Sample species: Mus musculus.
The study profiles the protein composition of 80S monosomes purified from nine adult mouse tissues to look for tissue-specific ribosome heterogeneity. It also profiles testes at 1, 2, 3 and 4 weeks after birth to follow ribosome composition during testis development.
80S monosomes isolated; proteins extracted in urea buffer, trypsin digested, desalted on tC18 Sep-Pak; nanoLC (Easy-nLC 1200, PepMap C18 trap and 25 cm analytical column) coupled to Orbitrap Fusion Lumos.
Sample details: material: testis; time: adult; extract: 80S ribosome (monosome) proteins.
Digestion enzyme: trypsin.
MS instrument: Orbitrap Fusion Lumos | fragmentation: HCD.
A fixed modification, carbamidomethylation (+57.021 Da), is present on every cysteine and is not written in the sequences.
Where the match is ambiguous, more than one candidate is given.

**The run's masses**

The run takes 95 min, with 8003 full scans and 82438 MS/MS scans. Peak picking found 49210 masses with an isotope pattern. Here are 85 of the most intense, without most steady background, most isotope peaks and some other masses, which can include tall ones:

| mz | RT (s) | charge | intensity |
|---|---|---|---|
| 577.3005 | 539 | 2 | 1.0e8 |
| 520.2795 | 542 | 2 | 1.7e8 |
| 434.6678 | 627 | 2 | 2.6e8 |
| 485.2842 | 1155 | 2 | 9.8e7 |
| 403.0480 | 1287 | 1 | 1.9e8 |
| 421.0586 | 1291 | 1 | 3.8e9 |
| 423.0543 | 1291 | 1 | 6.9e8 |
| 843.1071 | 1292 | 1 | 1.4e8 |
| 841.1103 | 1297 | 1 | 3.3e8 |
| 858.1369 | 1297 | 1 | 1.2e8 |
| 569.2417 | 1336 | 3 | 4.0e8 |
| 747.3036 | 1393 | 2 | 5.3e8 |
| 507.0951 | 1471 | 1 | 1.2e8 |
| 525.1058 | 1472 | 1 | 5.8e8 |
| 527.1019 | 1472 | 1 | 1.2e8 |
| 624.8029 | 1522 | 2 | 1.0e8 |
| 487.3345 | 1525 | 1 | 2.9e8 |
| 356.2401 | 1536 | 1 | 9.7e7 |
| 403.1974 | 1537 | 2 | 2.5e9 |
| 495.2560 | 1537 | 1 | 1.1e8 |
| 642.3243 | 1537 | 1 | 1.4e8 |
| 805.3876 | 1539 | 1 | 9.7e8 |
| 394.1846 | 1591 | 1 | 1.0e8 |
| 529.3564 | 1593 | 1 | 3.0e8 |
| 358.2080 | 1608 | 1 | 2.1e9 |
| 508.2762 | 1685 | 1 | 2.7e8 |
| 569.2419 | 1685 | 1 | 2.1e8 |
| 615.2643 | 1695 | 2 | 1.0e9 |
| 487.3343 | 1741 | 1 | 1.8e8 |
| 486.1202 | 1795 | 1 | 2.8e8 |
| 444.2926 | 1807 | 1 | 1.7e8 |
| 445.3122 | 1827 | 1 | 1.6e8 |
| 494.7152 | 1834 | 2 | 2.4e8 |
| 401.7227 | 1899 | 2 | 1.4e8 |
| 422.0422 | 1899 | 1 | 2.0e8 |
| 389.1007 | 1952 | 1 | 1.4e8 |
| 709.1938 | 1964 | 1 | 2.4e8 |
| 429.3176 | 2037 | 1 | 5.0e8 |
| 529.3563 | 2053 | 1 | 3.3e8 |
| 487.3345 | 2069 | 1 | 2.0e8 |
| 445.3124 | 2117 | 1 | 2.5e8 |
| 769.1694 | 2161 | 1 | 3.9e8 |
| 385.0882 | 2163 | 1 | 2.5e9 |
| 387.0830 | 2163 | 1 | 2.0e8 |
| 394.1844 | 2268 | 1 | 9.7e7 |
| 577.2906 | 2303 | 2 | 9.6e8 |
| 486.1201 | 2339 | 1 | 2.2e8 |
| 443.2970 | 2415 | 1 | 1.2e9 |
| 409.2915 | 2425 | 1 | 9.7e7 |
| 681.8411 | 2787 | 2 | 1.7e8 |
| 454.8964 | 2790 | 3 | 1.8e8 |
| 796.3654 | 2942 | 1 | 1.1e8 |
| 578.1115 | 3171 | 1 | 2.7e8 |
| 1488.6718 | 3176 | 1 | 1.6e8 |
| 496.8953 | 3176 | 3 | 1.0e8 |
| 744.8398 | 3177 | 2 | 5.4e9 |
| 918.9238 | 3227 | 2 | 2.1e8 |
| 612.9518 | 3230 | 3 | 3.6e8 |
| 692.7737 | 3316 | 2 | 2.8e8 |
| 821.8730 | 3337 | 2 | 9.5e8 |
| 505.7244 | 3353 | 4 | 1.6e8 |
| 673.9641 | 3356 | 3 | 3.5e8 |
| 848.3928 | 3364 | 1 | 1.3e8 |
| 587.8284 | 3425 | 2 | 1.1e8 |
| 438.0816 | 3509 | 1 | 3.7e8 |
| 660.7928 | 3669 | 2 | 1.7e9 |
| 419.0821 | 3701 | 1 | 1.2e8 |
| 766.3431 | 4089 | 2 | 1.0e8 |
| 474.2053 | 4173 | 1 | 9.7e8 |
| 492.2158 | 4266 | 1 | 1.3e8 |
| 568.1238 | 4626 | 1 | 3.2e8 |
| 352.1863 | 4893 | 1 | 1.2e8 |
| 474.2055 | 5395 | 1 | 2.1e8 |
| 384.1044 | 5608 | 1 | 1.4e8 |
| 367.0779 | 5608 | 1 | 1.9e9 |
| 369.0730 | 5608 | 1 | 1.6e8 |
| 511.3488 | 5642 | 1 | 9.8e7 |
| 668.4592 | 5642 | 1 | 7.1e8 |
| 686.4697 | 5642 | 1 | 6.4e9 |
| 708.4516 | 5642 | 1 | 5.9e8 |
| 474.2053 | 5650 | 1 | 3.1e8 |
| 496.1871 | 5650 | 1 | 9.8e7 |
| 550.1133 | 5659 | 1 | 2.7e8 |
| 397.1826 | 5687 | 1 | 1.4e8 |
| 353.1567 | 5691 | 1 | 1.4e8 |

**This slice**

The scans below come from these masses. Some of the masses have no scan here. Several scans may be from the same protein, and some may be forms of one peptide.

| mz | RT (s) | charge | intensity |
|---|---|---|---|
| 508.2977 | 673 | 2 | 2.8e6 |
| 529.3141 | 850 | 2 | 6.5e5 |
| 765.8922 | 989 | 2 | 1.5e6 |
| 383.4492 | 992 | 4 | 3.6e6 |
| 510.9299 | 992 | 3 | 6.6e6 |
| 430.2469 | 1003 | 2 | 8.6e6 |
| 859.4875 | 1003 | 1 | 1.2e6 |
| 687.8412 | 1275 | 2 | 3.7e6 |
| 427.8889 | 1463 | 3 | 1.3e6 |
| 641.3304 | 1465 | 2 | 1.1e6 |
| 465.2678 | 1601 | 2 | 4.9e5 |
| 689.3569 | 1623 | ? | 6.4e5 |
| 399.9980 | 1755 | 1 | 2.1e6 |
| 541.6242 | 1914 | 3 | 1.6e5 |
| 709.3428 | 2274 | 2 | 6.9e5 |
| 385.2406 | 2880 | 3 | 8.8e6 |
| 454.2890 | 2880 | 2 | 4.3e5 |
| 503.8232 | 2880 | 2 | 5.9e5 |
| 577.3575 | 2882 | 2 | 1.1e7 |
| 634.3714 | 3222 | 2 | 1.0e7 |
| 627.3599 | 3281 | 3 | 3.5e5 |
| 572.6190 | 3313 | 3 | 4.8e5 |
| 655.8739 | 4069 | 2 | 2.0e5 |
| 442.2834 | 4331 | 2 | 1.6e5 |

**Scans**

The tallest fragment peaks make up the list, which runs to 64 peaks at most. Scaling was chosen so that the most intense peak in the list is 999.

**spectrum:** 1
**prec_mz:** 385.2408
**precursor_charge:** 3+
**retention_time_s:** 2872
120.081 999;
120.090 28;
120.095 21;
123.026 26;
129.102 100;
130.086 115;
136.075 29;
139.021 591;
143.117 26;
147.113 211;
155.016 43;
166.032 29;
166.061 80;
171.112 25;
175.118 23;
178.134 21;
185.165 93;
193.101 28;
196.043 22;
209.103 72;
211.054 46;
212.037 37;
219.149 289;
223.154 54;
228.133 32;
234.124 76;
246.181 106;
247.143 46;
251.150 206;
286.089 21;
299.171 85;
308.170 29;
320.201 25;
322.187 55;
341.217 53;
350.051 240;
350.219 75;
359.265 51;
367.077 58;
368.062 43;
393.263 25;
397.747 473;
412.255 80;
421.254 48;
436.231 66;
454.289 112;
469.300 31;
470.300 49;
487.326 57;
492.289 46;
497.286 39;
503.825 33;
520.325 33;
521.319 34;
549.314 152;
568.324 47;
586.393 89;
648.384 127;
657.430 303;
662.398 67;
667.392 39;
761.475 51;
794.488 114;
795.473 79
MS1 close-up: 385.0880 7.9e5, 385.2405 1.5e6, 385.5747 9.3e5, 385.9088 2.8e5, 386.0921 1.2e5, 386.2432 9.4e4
What each peak is: F immonium 120.08, y(7) 2+ 397.75, y(6) 657.43, a(2) 219.15, y(1) 147.11, int LH 251.15, y(1)-NH3 130.09, y(7) 794.49, y(8) 2+ 454.29, y(2) 246.18, y(1)-H2O 129.10, y(5) 586.39, int AVQ 299.17, int AVQL 412.26, int VLH 350.22, int HA 209.10, int HAVQ 436.23, y(4) 487.33, int LHA 322.19, int LH-CO 223.15, int VQL 341.22, y(3) 359.27, y(4)-NH3 470.30, int VLHA 421.25, b(5) 568.32, b(2) 247.14, b(6) 667.39, b(4) 497.29, y(9) 2+ 503.83, int VQ 228.13, int HAV 308.17, int AV-CO 143.12, int AV 171.11
Rank 1: FVLHAVQLVK
Conf.: 99%
Next best: nothing close
Protein: Tripeptidyl-peptidase 2 (Tpp2, Q64514)

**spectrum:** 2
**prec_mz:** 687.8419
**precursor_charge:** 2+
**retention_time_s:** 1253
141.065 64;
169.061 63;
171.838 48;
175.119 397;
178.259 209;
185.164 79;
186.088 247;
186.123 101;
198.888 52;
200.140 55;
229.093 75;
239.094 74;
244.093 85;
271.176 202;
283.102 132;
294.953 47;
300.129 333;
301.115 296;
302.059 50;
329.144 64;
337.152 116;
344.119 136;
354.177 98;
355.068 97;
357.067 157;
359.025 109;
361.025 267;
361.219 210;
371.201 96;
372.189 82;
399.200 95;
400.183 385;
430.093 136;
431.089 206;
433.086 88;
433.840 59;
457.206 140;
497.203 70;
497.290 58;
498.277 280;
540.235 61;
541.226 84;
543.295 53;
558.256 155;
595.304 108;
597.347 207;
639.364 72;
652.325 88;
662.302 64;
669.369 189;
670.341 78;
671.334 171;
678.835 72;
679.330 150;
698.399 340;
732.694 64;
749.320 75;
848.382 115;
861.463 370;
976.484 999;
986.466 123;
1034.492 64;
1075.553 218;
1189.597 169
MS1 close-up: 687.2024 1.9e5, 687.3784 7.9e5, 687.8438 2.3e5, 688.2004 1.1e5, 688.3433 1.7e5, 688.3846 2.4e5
What each peak is: y(8) 976.48, y(1) 175.12, y(7) 861.46, y(6) 698.40, b(3) 300.13, y(4) 498.28, b(2) 186.09, y(9) 1075.55, y(3) 361.22, y(5) 597.35, y(10) 1189.60, precursor-NH3 2+ 679.33, b(3)-NH3 283.10, y(10) 2+ 595.30, a(4) 371.20, b(4) 399.20, y(11) 2+ 652.33, int NN 229.09, precursor-H2O 2+ 678.84, b(5)-NH3 497.20, int NVD 329.14, b(2)-NH3 169.06
Rank 1: ANNVDYTVHSVR
Conf.: 99%
Next best: nothing close
Protein: Tripeptidyl-peptidase 2 (Tpp2, Q64514)

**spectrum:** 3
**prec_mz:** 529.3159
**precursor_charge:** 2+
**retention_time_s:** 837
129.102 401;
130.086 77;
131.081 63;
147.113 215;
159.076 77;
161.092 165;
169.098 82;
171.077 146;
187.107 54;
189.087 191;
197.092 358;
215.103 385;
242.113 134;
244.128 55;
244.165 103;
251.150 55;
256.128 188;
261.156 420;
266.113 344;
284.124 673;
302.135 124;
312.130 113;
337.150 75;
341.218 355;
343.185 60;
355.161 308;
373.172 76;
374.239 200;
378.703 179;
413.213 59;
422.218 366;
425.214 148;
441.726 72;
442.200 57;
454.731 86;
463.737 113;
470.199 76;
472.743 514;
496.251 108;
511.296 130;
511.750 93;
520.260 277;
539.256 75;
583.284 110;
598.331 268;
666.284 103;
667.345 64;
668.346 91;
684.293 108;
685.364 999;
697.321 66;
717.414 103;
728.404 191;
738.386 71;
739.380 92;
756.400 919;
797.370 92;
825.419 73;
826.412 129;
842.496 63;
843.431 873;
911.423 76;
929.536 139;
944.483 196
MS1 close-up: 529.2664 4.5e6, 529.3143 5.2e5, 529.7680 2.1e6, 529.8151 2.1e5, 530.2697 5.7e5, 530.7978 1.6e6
What each peak is: y(1)-H2O 129.10, y(3) 341.22, y(1) 147.11, y(9) 929.54, y(2) 244.17, b(7) 717.41, y(1)-NH3 130.09, b(4)-NH3 373.17, y(8) 842.50
Rank 1: KSSSLTLPPK
Conf.: 90%
Next best: nothing close
Protein: Tripeptidyl-peptidase 2 (Tpp2, Q64514)

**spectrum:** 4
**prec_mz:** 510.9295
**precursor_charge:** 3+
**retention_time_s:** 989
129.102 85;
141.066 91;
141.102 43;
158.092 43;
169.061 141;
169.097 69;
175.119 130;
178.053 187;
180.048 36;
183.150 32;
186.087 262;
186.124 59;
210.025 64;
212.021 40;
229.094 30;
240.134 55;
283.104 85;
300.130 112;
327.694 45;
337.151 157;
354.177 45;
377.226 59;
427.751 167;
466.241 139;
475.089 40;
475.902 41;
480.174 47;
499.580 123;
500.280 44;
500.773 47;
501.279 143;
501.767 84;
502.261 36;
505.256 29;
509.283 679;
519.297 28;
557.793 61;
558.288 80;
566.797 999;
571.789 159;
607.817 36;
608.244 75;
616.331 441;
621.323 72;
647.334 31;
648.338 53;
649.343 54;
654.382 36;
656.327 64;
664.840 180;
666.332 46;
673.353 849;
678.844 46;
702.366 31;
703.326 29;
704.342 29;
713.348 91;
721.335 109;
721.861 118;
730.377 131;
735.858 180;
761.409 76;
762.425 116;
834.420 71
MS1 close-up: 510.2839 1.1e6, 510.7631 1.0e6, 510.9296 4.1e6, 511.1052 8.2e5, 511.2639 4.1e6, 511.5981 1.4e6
Against scan 2, the neutral mass is about 156.10 Da heavier. Recurring here: that scan's b(2), b(3) and y(1). Shifted by that mass, divided by the ion's charge: scan 2's y(4) to 654.38 (y(5) here), y(10) 2+ to 673.35 (y(11) 2+ here), y(11) 2+ to 730.38 (y(12) 2+ here).
What each peak is: y(9) 2+ 566.80, y(11) 2+ 673.35, y(8) 2+ 509.28, y(10) 2+ 616.33, b(2) 186.09, y(11)-NH3 2+ 664.84, y(7) 2+ 427.75, b(2)-NH3 169.06, y(12) 2+ 730.38, y(1) 175.12, y(12)-NH3 2+ 721.86, b(3) 300.13, b(3)-NH3 283.10, y(9)-NH3 2+ 558.29, y(9)-H2O 2+ 557.79, y(6) 2+ 377.23, y(8)-NH3 2+ 500.77, y(5) 2+ 327.69, y(8)-H2O 2+ 500.28, a(2) 158.09, y(5) 654.38, y(10)-NH3 2+ 607.82, int NN 229.09, precursor-NH3 3+ 505.26
Rank 1: ANNVDYTVHSVRR
Conf.: 99%
Next best: nothing close
Protein: Tripeptidyl-peptidase 2 (Tpp2, Q64514)

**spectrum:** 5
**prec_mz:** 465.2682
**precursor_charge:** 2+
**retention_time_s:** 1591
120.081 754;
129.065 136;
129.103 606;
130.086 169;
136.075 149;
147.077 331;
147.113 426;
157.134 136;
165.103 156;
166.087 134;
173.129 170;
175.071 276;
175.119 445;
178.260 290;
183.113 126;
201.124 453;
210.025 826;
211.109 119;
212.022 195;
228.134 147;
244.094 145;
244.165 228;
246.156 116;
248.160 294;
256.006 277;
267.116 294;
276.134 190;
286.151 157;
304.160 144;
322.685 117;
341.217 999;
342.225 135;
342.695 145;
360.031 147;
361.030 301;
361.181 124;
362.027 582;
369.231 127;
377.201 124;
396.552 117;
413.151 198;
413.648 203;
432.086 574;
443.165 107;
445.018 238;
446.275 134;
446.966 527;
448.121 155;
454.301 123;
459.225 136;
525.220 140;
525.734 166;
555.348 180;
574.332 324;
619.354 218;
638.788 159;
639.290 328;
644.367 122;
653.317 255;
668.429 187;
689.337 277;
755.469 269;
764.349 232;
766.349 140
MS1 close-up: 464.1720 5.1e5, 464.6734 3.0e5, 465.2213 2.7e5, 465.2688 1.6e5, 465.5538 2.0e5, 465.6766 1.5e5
Against scan 3, the neutral mass is about 128.10 Da lighter. Recurring here: scan 3's y(1), y(2) and y(3).
What each peak is: y(3) 341.22, y(1)-H2O 129.10, y(1) 147.11, a(2) 147.08, b(2) 175.07, y(7) 755.47, y(2) 244.17, y(6) 668.43, y(5) 555.35, y(1)-NH3 130.09, b(3)-H2O 244.09, y(7)-H2O 2+ 369.23, y(4) 454.30
Rank 1: SSSLTLPPK
Conf.: 99%
Next best: nothing close
Protein: Tripeptidyl-peptidase 2 (Tpp2, Q64514)

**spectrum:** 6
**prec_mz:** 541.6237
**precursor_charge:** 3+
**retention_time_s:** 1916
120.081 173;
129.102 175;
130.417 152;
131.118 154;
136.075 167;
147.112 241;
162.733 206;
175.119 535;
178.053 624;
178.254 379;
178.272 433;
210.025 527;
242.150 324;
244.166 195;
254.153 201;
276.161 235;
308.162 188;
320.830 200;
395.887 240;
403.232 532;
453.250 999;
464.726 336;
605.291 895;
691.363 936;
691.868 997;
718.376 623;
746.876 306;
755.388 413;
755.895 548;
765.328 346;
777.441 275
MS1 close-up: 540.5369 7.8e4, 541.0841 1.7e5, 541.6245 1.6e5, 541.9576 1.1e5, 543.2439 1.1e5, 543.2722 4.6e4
What each peak is: b(7) 2+ 453.25, y(11) 2+ isotope 691.87, y(11) 2+ 691.36, y(5) 605.29, y(6) 718.38, y(12) 2+ isotope 755.90, y(1) 175.12, y(3) 403.23, y(12) 2+ 755.39, b(2) 242.15, y(12)-NH3 2+ 746.88, b(6) 777.44
Rank 1: LQIRHEQISDLDR
Conf.: 99%
Next best: nothing close
Protein: Tripeptidyl-peptidase 2 (Tpp2, Q64514)

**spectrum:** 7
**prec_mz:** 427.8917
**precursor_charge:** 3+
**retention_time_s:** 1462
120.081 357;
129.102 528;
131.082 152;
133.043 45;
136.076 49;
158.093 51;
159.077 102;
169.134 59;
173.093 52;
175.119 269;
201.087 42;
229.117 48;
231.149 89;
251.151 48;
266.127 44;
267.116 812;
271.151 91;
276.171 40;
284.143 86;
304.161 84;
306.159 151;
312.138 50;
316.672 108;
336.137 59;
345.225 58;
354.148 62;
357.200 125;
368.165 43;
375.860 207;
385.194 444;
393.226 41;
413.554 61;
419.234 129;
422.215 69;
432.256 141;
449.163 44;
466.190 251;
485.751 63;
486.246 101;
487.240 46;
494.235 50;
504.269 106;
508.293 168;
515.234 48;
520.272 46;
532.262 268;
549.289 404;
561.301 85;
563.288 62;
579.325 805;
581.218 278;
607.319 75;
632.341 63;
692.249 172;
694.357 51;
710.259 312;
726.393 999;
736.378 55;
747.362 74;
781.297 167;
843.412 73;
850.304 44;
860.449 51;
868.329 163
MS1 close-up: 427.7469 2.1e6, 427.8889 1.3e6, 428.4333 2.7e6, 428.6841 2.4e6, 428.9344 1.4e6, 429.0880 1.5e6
What each peak is: a(1) 129.10, y(1) 175.12, y(9) 3+ 375.86, y(3) 432.26, y(5) 2+ 316.67, y(8)-NH3 2+ 486.25, y(4) 561.30, y(2) 304.16, y(6) 747.36, b(3) 422.22, y(5) 632.34, y(8)-H2O 2+ 485.75, y(9) 2+ 563.29, y(1)-NH3 158.09, y(7) 860.45
Rank 1: [+43.0058]-LHQLDAEKER
Conf.: 85%
Next best: nothing close
Protein: Tripeptidyl-peptidase 2 (Tpp2, Q64514)

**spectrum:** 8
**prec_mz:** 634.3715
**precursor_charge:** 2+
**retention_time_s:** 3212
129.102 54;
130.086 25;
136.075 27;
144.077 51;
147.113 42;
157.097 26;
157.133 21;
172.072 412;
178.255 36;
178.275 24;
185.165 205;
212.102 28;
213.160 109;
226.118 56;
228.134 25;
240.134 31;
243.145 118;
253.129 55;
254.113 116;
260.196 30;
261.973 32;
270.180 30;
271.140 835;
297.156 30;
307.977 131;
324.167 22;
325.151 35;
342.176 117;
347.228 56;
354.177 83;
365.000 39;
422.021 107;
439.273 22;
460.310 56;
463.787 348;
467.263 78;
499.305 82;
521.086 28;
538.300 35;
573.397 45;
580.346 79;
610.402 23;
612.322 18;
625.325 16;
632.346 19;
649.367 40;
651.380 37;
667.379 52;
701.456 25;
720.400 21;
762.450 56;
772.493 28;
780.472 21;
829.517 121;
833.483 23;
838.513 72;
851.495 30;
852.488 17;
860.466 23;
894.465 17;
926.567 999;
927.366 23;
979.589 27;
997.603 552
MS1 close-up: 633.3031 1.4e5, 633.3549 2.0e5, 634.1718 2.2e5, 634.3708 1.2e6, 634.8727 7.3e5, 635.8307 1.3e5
What each peak is: y(9) 926.57, b(3) 271.14, y(10) 997.60, b(2) 172.07, y(9) 2+ 463.79, y(8) 829.52, a(3) 243.15, b(4) 342.18, b(3)-NH3 254.11, int PGAQ 354.18, y(10) 2+ 499.31, int PGAQIL 580.35, int PGAQI 467.26, y(4) 460.31, int APG 226.12, y(3) 347.23, b(3)-H2O 253.13, y(1)-H2O 129.10, a(2) 144.08, y(5) 573.40, y(1) 147.11, b(4)-NH3 325.15, int APGA 297.16, y(2) 260.20, y(7) 772.49, y(10)-H2O 979.59, int GV 157.10, int GVA 228.13, y(6) 701.46, y(1)-NH3 130.09, b(4)-H2O 324.17
Rank 1: NGVAPGAQILSIK
Conf.: 99%
Next best: nothing close
Protein: Tripeptidyl-peptidase 2 (Tpp2, Q64514)

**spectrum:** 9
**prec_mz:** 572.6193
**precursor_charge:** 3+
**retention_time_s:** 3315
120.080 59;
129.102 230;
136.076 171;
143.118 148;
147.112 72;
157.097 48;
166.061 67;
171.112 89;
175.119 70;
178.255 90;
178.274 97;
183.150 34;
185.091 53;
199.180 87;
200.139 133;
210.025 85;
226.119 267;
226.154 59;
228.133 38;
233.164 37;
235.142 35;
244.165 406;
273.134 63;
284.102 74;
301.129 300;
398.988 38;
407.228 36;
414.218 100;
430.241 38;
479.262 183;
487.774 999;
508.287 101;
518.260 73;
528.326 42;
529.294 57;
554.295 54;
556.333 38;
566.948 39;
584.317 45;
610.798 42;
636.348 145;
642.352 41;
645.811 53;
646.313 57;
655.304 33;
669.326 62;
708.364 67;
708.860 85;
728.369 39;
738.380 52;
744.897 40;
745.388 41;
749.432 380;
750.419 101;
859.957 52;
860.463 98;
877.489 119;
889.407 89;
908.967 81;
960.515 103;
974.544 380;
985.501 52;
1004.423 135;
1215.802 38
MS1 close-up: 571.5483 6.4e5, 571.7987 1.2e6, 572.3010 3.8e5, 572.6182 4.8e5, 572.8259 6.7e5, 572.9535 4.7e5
What each peak is: y(2) 244.17, b(2) 301.13, y(1)-H2O 129.10, Y immonium 136.08, y(8) 1004.42, b(3) 414.22, y(7) 889.41, y(12) 2+ isotope 708.86, y(13) 3+ 518.26, y(1) 147.11, y(12) 2+ 708.36, a(2) 273.13, y(5) 669.33, F immonium 120.08, y(2)-H2O 226.15, b(11)-H2O 2+ 646.31, y(4) 554.30, b(5) 584.32, precursor-NH3 3+ 566.95, y(3) 407.23
Rank 1: YHIGIKN[+0.9840]GYDFYPK
Conf.: 99%
Next best: nothing close
Protein: Tripeptidyl-peptidase 2 (Tpp2, Q64514)

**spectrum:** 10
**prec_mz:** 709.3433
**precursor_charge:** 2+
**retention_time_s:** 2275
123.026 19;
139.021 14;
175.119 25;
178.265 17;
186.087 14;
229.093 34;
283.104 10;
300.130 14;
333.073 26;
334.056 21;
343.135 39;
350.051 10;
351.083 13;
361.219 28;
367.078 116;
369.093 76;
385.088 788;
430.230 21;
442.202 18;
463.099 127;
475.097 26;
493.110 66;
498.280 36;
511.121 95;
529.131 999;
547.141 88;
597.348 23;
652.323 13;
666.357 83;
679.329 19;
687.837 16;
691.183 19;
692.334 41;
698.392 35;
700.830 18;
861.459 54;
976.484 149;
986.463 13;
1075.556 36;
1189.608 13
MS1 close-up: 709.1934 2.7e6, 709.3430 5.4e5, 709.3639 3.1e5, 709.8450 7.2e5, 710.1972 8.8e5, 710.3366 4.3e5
Relative to scan 2, this peptide measures about 43.00 Da heavier. Shared peaks include that scan's y(4), y(5), y(6), y(7), y(8), y(9), y(10) and y(11) 2+. Shifted by that mass: scan 2's b(2) to 229.09, b(3) to 343.14, b(4) to 442.20.
What each peak is: y(8) 976.48, y(7) 861.46, b(3) 343.14, y(4) 498.28, y(9) 1075.56, y(6) 698.39, b(2) 229.09, y(3) 361.22, y(1) 175.12, y(5) 597.35, precursor-NH3 2+ 700.83, b(4) 442.20, y(10) 1189.61, y(11) 2+ 652.32
Rank 1: [+43.0058]-ANNVDYTVHSVR
Conf.: 85%
Next best: nothing close
Protein: Tripeptidyl-peptidase 2 (Tpp2, Q64514)

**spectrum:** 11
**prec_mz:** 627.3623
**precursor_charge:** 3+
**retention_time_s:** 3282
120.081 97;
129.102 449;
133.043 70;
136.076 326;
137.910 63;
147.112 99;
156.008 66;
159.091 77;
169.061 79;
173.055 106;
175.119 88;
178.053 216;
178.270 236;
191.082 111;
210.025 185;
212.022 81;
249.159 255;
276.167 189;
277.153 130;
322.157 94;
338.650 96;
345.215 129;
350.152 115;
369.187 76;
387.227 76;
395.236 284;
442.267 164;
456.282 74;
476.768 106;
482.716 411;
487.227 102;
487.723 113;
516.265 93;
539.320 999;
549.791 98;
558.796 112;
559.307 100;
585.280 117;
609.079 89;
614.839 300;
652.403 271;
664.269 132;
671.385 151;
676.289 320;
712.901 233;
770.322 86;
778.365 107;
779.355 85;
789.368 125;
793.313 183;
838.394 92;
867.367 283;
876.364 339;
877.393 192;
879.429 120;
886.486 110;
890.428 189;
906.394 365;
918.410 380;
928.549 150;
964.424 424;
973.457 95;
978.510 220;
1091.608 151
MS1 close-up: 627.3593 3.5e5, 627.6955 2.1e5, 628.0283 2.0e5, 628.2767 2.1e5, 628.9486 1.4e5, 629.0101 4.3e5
What each peak is: y(5) 539.32, y(1)-H2O 129.10, Y immonium 136.08, b(10) 2+ 614.84, b(7) 2+ 395.24, b(6) 652.40, y(12) 2+ 712.90, y(4) 442.27, y(9) 1091.61, b(11) 2+ 671.39, y(8) 928.55, y(3) 345.22, b(8) 2+ 476.77, y(1) 147.11, b(9)-NH3 2+ 549.79, b(4) 456.28
Rank 1: KDVIPVHYYLIPPPTK
Conf.: 99%
Next best: nothing close
Protein: Tripeptidyl-peptidase 2 (Tpp2, Q64514)

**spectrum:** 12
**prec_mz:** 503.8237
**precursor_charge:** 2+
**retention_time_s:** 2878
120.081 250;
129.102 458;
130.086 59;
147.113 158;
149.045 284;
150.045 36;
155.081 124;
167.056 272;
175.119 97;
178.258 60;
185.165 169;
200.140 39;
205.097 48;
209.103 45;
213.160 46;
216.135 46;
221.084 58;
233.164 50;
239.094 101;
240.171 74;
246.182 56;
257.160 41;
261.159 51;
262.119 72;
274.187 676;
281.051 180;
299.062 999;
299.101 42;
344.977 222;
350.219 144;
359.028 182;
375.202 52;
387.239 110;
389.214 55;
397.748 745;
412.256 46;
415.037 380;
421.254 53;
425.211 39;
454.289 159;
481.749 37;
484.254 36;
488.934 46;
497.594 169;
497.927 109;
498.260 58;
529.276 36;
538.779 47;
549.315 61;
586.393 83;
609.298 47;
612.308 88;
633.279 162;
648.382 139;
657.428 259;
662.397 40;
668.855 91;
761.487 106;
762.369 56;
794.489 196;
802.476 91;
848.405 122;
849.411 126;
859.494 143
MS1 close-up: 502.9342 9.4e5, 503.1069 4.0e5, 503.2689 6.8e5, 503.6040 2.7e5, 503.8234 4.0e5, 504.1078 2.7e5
Compared with scan 1, this peptide measures about 147.07 Da lighter. The two peak together, so the shorter may have broken off the longer in the ion source. The peaks in common include scan 1's y(1), y(2), y(5), y(6), y(7), y(7) 2+ and y(8) 2+. Shifted by that mass: scan 1's b(4) to 350.22 (b(3) here), b(5) to 421.25 (b(4) here).
What each peak is: y(7) 2+ 397.75, y(1)-H2O 129.10, y(6) 657.43, y(7) 794.49, a(2) 185.17, y(8) 2+ 454.29, y(1) 147.11, b(3) 350.22, b(6) 648.38, y(5) 586.39, y(1)-NH3 130.09, y(2) 246.18, b(4) 421.25, int AVQL 412.26, b(2) 213.16
Rank 1: VLHAVQLVK
Conf.: 99%
Next best: nothing close
Protein: Tripeptidyl-peptidase 2 (Tpp2, Q64514)

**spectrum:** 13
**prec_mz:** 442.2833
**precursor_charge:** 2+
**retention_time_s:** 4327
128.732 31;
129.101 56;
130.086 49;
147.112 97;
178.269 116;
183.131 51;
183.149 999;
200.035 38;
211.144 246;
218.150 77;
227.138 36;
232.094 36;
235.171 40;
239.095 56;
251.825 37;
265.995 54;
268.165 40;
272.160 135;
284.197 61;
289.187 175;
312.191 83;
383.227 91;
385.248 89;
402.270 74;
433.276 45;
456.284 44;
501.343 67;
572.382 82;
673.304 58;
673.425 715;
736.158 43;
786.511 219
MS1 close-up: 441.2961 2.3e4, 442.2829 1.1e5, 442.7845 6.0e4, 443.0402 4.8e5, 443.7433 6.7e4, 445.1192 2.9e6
What each peak is: a(2) 183.15, y(7) 673.43, b(2) 211.14, y(8) 786.51, y(3) 289.19, y(3)-NH3 272.16, y(1) 147.11, b(4) 383.23, y(4)-NH3 385.25, b(3) 312.19, y(6) 572.38, y(2) 218.15, y(4) 402.27, y(5) 501.34, a(3) 284.20, y(1)-H2O 129.10, y(1)-NH3 130.09, precursor-H2O 2+ 433.28
Rank 1: PITAVIAAK
Conf.: 99%
Next best: nothing close
Protein: Tripeptidyl-peptidase 2 (Tpp2, Q64514)

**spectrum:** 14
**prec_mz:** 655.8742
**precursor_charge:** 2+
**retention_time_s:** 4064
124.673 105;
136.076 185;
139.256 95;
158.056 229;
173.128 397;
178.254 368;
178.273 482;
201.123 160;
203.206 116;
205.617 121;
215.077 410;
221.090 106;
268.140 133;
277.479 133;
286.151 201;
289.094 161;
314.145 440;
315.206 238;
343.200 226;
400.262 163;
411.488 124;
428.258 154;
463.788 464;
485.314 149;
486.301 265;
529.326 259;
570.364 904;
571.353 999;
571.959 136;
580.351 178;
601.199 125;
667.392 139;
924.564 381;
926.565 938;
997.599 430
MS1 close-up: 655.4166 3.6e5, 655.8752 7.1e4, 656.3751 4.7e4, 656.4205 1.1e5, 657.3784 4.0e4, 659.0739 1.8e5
What each peak is: y(9) 926.57, y(9) 2+ 463.79, b(3) 314.15, y(10) 997.60, b(2) 215.08, b(1) 158.06, a(3) 286.15
Rank 1: [+43.0058]-NGVAPGAQILSIK
Conf.: 40%
Next best: nothing close
Protein: Tripeptidyl-peptidase 2 (Tpp2, Q64514), if the peptide is right

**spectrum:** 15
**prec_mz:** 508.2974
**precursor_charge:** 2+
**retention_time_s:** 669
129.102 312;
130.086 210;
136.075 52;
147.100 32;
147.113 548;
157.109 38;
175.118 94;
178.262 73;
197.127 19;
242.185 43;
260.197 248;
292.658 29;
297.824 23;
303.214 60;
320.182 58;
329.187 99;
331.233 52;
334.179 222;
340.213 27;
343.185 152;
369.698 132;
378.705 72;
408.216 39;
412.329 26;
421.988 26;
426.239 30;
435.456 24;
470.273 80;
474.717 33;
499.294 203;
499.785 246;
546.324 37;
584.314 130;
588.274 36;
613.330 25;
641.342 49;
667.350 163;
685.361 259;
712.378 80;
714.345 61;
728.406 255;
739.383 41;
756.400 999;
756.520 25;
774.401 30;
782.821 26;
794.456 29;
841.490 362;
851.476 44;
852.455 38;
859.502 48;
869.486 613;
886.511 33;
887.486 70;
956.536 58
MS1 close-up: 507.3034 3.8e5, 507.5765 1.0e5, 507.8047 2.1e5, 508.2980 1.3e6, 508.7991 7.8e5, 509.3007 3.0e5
What each peak is: b(7) 756.40, b(8) 869.49, y(1) 147.11, y(8)-H2O 841.49, y(1)-H2O 129.10, b(6) 685.36, a(7) 728.41, y(2) 260.20, precursor-NH3 2+ 499.79, b(6)-H2O 2+ 334.18, y(1)-NH3 130.09, precursor-H2O 2+ 499.29, b(6)-H2O 667.35, b(6) 2+ 343.19, b(7)-H2O 2+ 369.70, b(5) 584.31, y(6)-H2O 2+ 329.19, b(4) 470.27, b(7) 2+ 378.71, y(3) 331.23, b(8)-H2O 851.48, y(2)-H2O 242.19, b(7)-NH3 739.38, b(8)-NH3 852.46, y(5) 546.32, b(8)-H2O 2+ 426.24, b(5) 2+ 292.66
Rank 1: RALENTAIK
Conf.: 99%
Next best: nothing close
Protein: Tripeptidyl-peptidase 2 (Tpp2, Q64514)

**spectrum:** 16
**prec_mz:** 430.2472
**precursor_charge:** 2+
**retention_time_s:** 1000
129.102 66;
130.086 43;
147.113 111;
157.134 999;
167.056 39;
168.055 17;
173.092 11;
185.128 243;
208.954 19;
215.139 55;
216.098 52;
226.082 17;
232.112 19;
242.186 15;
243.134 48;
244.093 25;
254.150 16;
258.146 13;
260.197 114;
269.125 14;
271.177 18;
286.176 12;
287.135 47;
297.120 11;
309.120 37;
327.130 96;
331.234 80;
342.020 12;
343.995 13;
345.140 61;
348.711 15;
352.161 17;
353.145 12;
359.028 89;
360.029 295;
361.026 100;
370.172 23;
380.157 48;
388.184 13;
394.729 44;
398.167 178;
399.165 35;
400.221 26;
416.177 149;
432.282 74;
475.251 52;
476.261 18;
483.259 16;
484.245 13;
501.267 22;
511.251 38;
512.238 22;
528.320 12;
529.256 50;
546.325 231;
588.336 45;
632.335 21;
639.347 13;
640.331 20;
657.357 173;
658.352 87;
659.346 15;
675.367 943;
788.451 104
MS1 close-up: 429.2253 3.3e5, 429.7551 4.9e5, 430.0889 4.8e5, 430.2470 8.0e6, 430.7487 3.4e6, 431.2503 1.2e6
Relative to scan 15, the neutral mass is about 156.10 Da lighter. Recurring here: scan 15's y(1), y(2), y(3) and y(5). Shifted by that mass: scan 15's b(6) to 529.26 (b(5) here).
What each peak is: a(2) 157.13, y(6) 675.37, b(2) 185.13, y(5) 546.33, y(6)-H2O 657.36, int ENTA 416.18, y(2) 260.20, y(1) 147.11, y(7) 788.45, int ENT-H2O 327.13, y(3) 331.23, y(4) 432.28, y(1)-H2O 129.10, int ENT 345.14, int LE-CO 215.14, int NT 216.10, b(5) 529.26, int LE 243.13, int NTA 287.14, y(7) 2+ 394.73, y(1)-NH3 130.09, b(5)-H2O 511.25, int NTAI 400.22, int EN 244.09, a(5) 501.27, b(5)-NH3 512.24, int EN-H2O 226.08, y(2)-H2O 242.19, int NTA-H2O 269.13, a(3) 286.18, int TA 173.09
Rank 1: ALENTAIK
Conf.: 99%
Next best: nothing close
Protein: Tripeptidyl-peptidase 2 (Tpp2, Q64514)

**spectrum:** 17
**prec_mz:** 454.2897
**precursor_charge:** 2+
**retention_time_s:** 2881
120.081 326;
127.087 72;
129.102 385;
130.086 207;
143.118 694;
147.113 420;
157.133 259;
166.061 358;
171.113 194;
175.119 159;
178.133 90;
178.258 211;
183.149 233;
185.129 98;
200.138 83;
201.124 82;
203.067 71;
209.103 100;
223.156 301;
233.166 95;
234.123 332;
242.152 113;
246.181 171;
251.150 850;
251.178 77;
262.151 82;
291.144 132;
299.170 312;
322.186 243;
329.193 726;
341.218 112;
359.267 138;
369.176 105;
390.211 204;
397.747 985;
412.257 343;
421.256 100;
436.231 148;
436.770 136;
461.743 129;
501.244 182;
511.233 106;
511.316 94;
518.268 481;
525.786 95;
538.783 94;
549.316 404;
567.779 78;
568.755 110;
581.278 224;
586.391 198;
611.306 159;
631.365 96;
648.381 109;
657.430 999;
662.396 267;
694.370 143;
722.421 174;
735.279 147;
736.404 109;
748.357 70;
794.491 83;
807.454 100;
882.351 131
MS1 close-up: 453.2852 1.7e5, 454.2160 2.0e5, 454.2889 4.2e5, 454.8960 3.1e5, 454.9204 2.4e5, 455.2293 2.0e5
Compared with scan 12, this peptide measures about 99.07 Da lighter. The two peak together, so the shorter may have broken off the longer in the ion source. Recurring here: that scan's y(1), y(2), y(5), y(6), y(7) and y(7) 2+. Shifted by that mass: that scan's b(3) to 251.15 (b(2) here), b(4) to 322.19 (b(3) here), b(6) to 549.32 (b(5) here).
What each peak is: y(6) 657.43, y(7) 2+ 397.75, b(2) 251.15, y(1) 147.11, b(5) 549.32, y(1)-H2O 129.10, int AVQL 412.26, int AVQ 299.17, a(2) 223.16, b(6) 662.40, b(3) 322.19, y(1)-NH3 130.09, y(5) 586.39, y(2) 246.18, int HAVQ 436.23, y(3) 359.27, int VQL 341.22, b(4) 421.26, y(7) 794.49
Rank 1: LHAVQLVK
Conf.: 99%
Next best: nothing close
Protein: Tripeptidyl-peptidase 2 (Tpp2, Q64514)

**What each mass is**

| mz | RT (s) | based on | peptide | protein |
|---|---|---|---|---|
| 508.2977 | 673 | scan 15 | RALENTAIK | Tpp2 |
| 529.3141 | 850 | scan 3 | KSSSLTLPPK | Tpp2 |
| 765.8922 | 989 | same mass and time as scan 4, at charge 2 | ANNVDYTVHSVRR | Tpp2 |
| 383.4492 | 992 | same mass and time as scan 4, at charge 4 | ANNVDYTVHSVRR | Tpp2 |
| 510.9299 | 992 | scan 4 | ANNVDYTVHSVRR | Tpp2 |
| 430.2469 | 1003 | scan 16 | ALENTAIK | Tpp2 |
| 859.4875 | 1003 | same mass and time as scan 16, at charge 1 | ALENTAIK | Tpp2 |
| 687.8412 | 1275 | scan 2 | ANNVDYTVHSVR | Tpp2 |
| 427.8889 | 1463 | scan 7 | [+43.0058]-LHQLDAEKER | Tpp2 |
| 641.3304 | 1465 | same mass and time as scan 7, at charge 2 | [+43.0058]-LHQLDAEKER | Tpp2 |
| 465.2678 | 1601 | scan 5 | SSSLTLPPK | Tpp2 |
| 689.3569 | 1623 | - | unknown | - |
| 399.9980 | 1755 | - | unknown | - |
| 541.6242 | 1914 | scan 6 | LQIRHEQISDLDR | Tpp2 |
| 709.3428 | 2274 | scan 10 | [+43.0058]-ANNVDYTVHSVR | Tpp2 |
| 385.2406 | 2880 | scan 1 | FVLHAVQLVK | Tpp2 |
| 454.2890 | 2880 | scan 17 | LHAVQLVK | Tpp2 |
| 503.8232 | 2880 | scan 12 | VLHAVQLVK | Tpp2 |
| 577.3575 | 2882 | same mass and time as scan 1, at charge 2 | FVLHAVQLVK | Tpp2 |
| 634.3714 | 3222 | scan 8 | NGVAPGAQILSIK | Tpp2 |
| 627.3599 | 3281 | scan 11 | KDVIPVHYYLIPPPTK | Tpp2 |
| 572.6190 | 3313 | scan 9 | YHIGIKN[+0.9840]GYDFYPK | Tpp2 |
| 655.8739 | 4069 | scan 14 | [+43.0058]-NGVAPGAQILSIK (only a guess) | Tpp2, if the peptide is right |
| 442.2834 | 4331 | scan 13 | PITAVIAAK | Tpp2 |

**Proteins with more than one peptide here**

- Scans 1, 2, 3, 4, 5, 6, 7, 8, 9, 10, 11, 12, 13, 15, 16 and 17: 15 peptides of Tripeptidyl-peptidase 2 (Tpp2, Q64514). These scans cover residues 110-123, 283-295, 468-488, 630-638, 688-697, 890-902, 935-944, 997-1012 and 1073-1082 of its 1262 residues. Scan 14 may belong here too.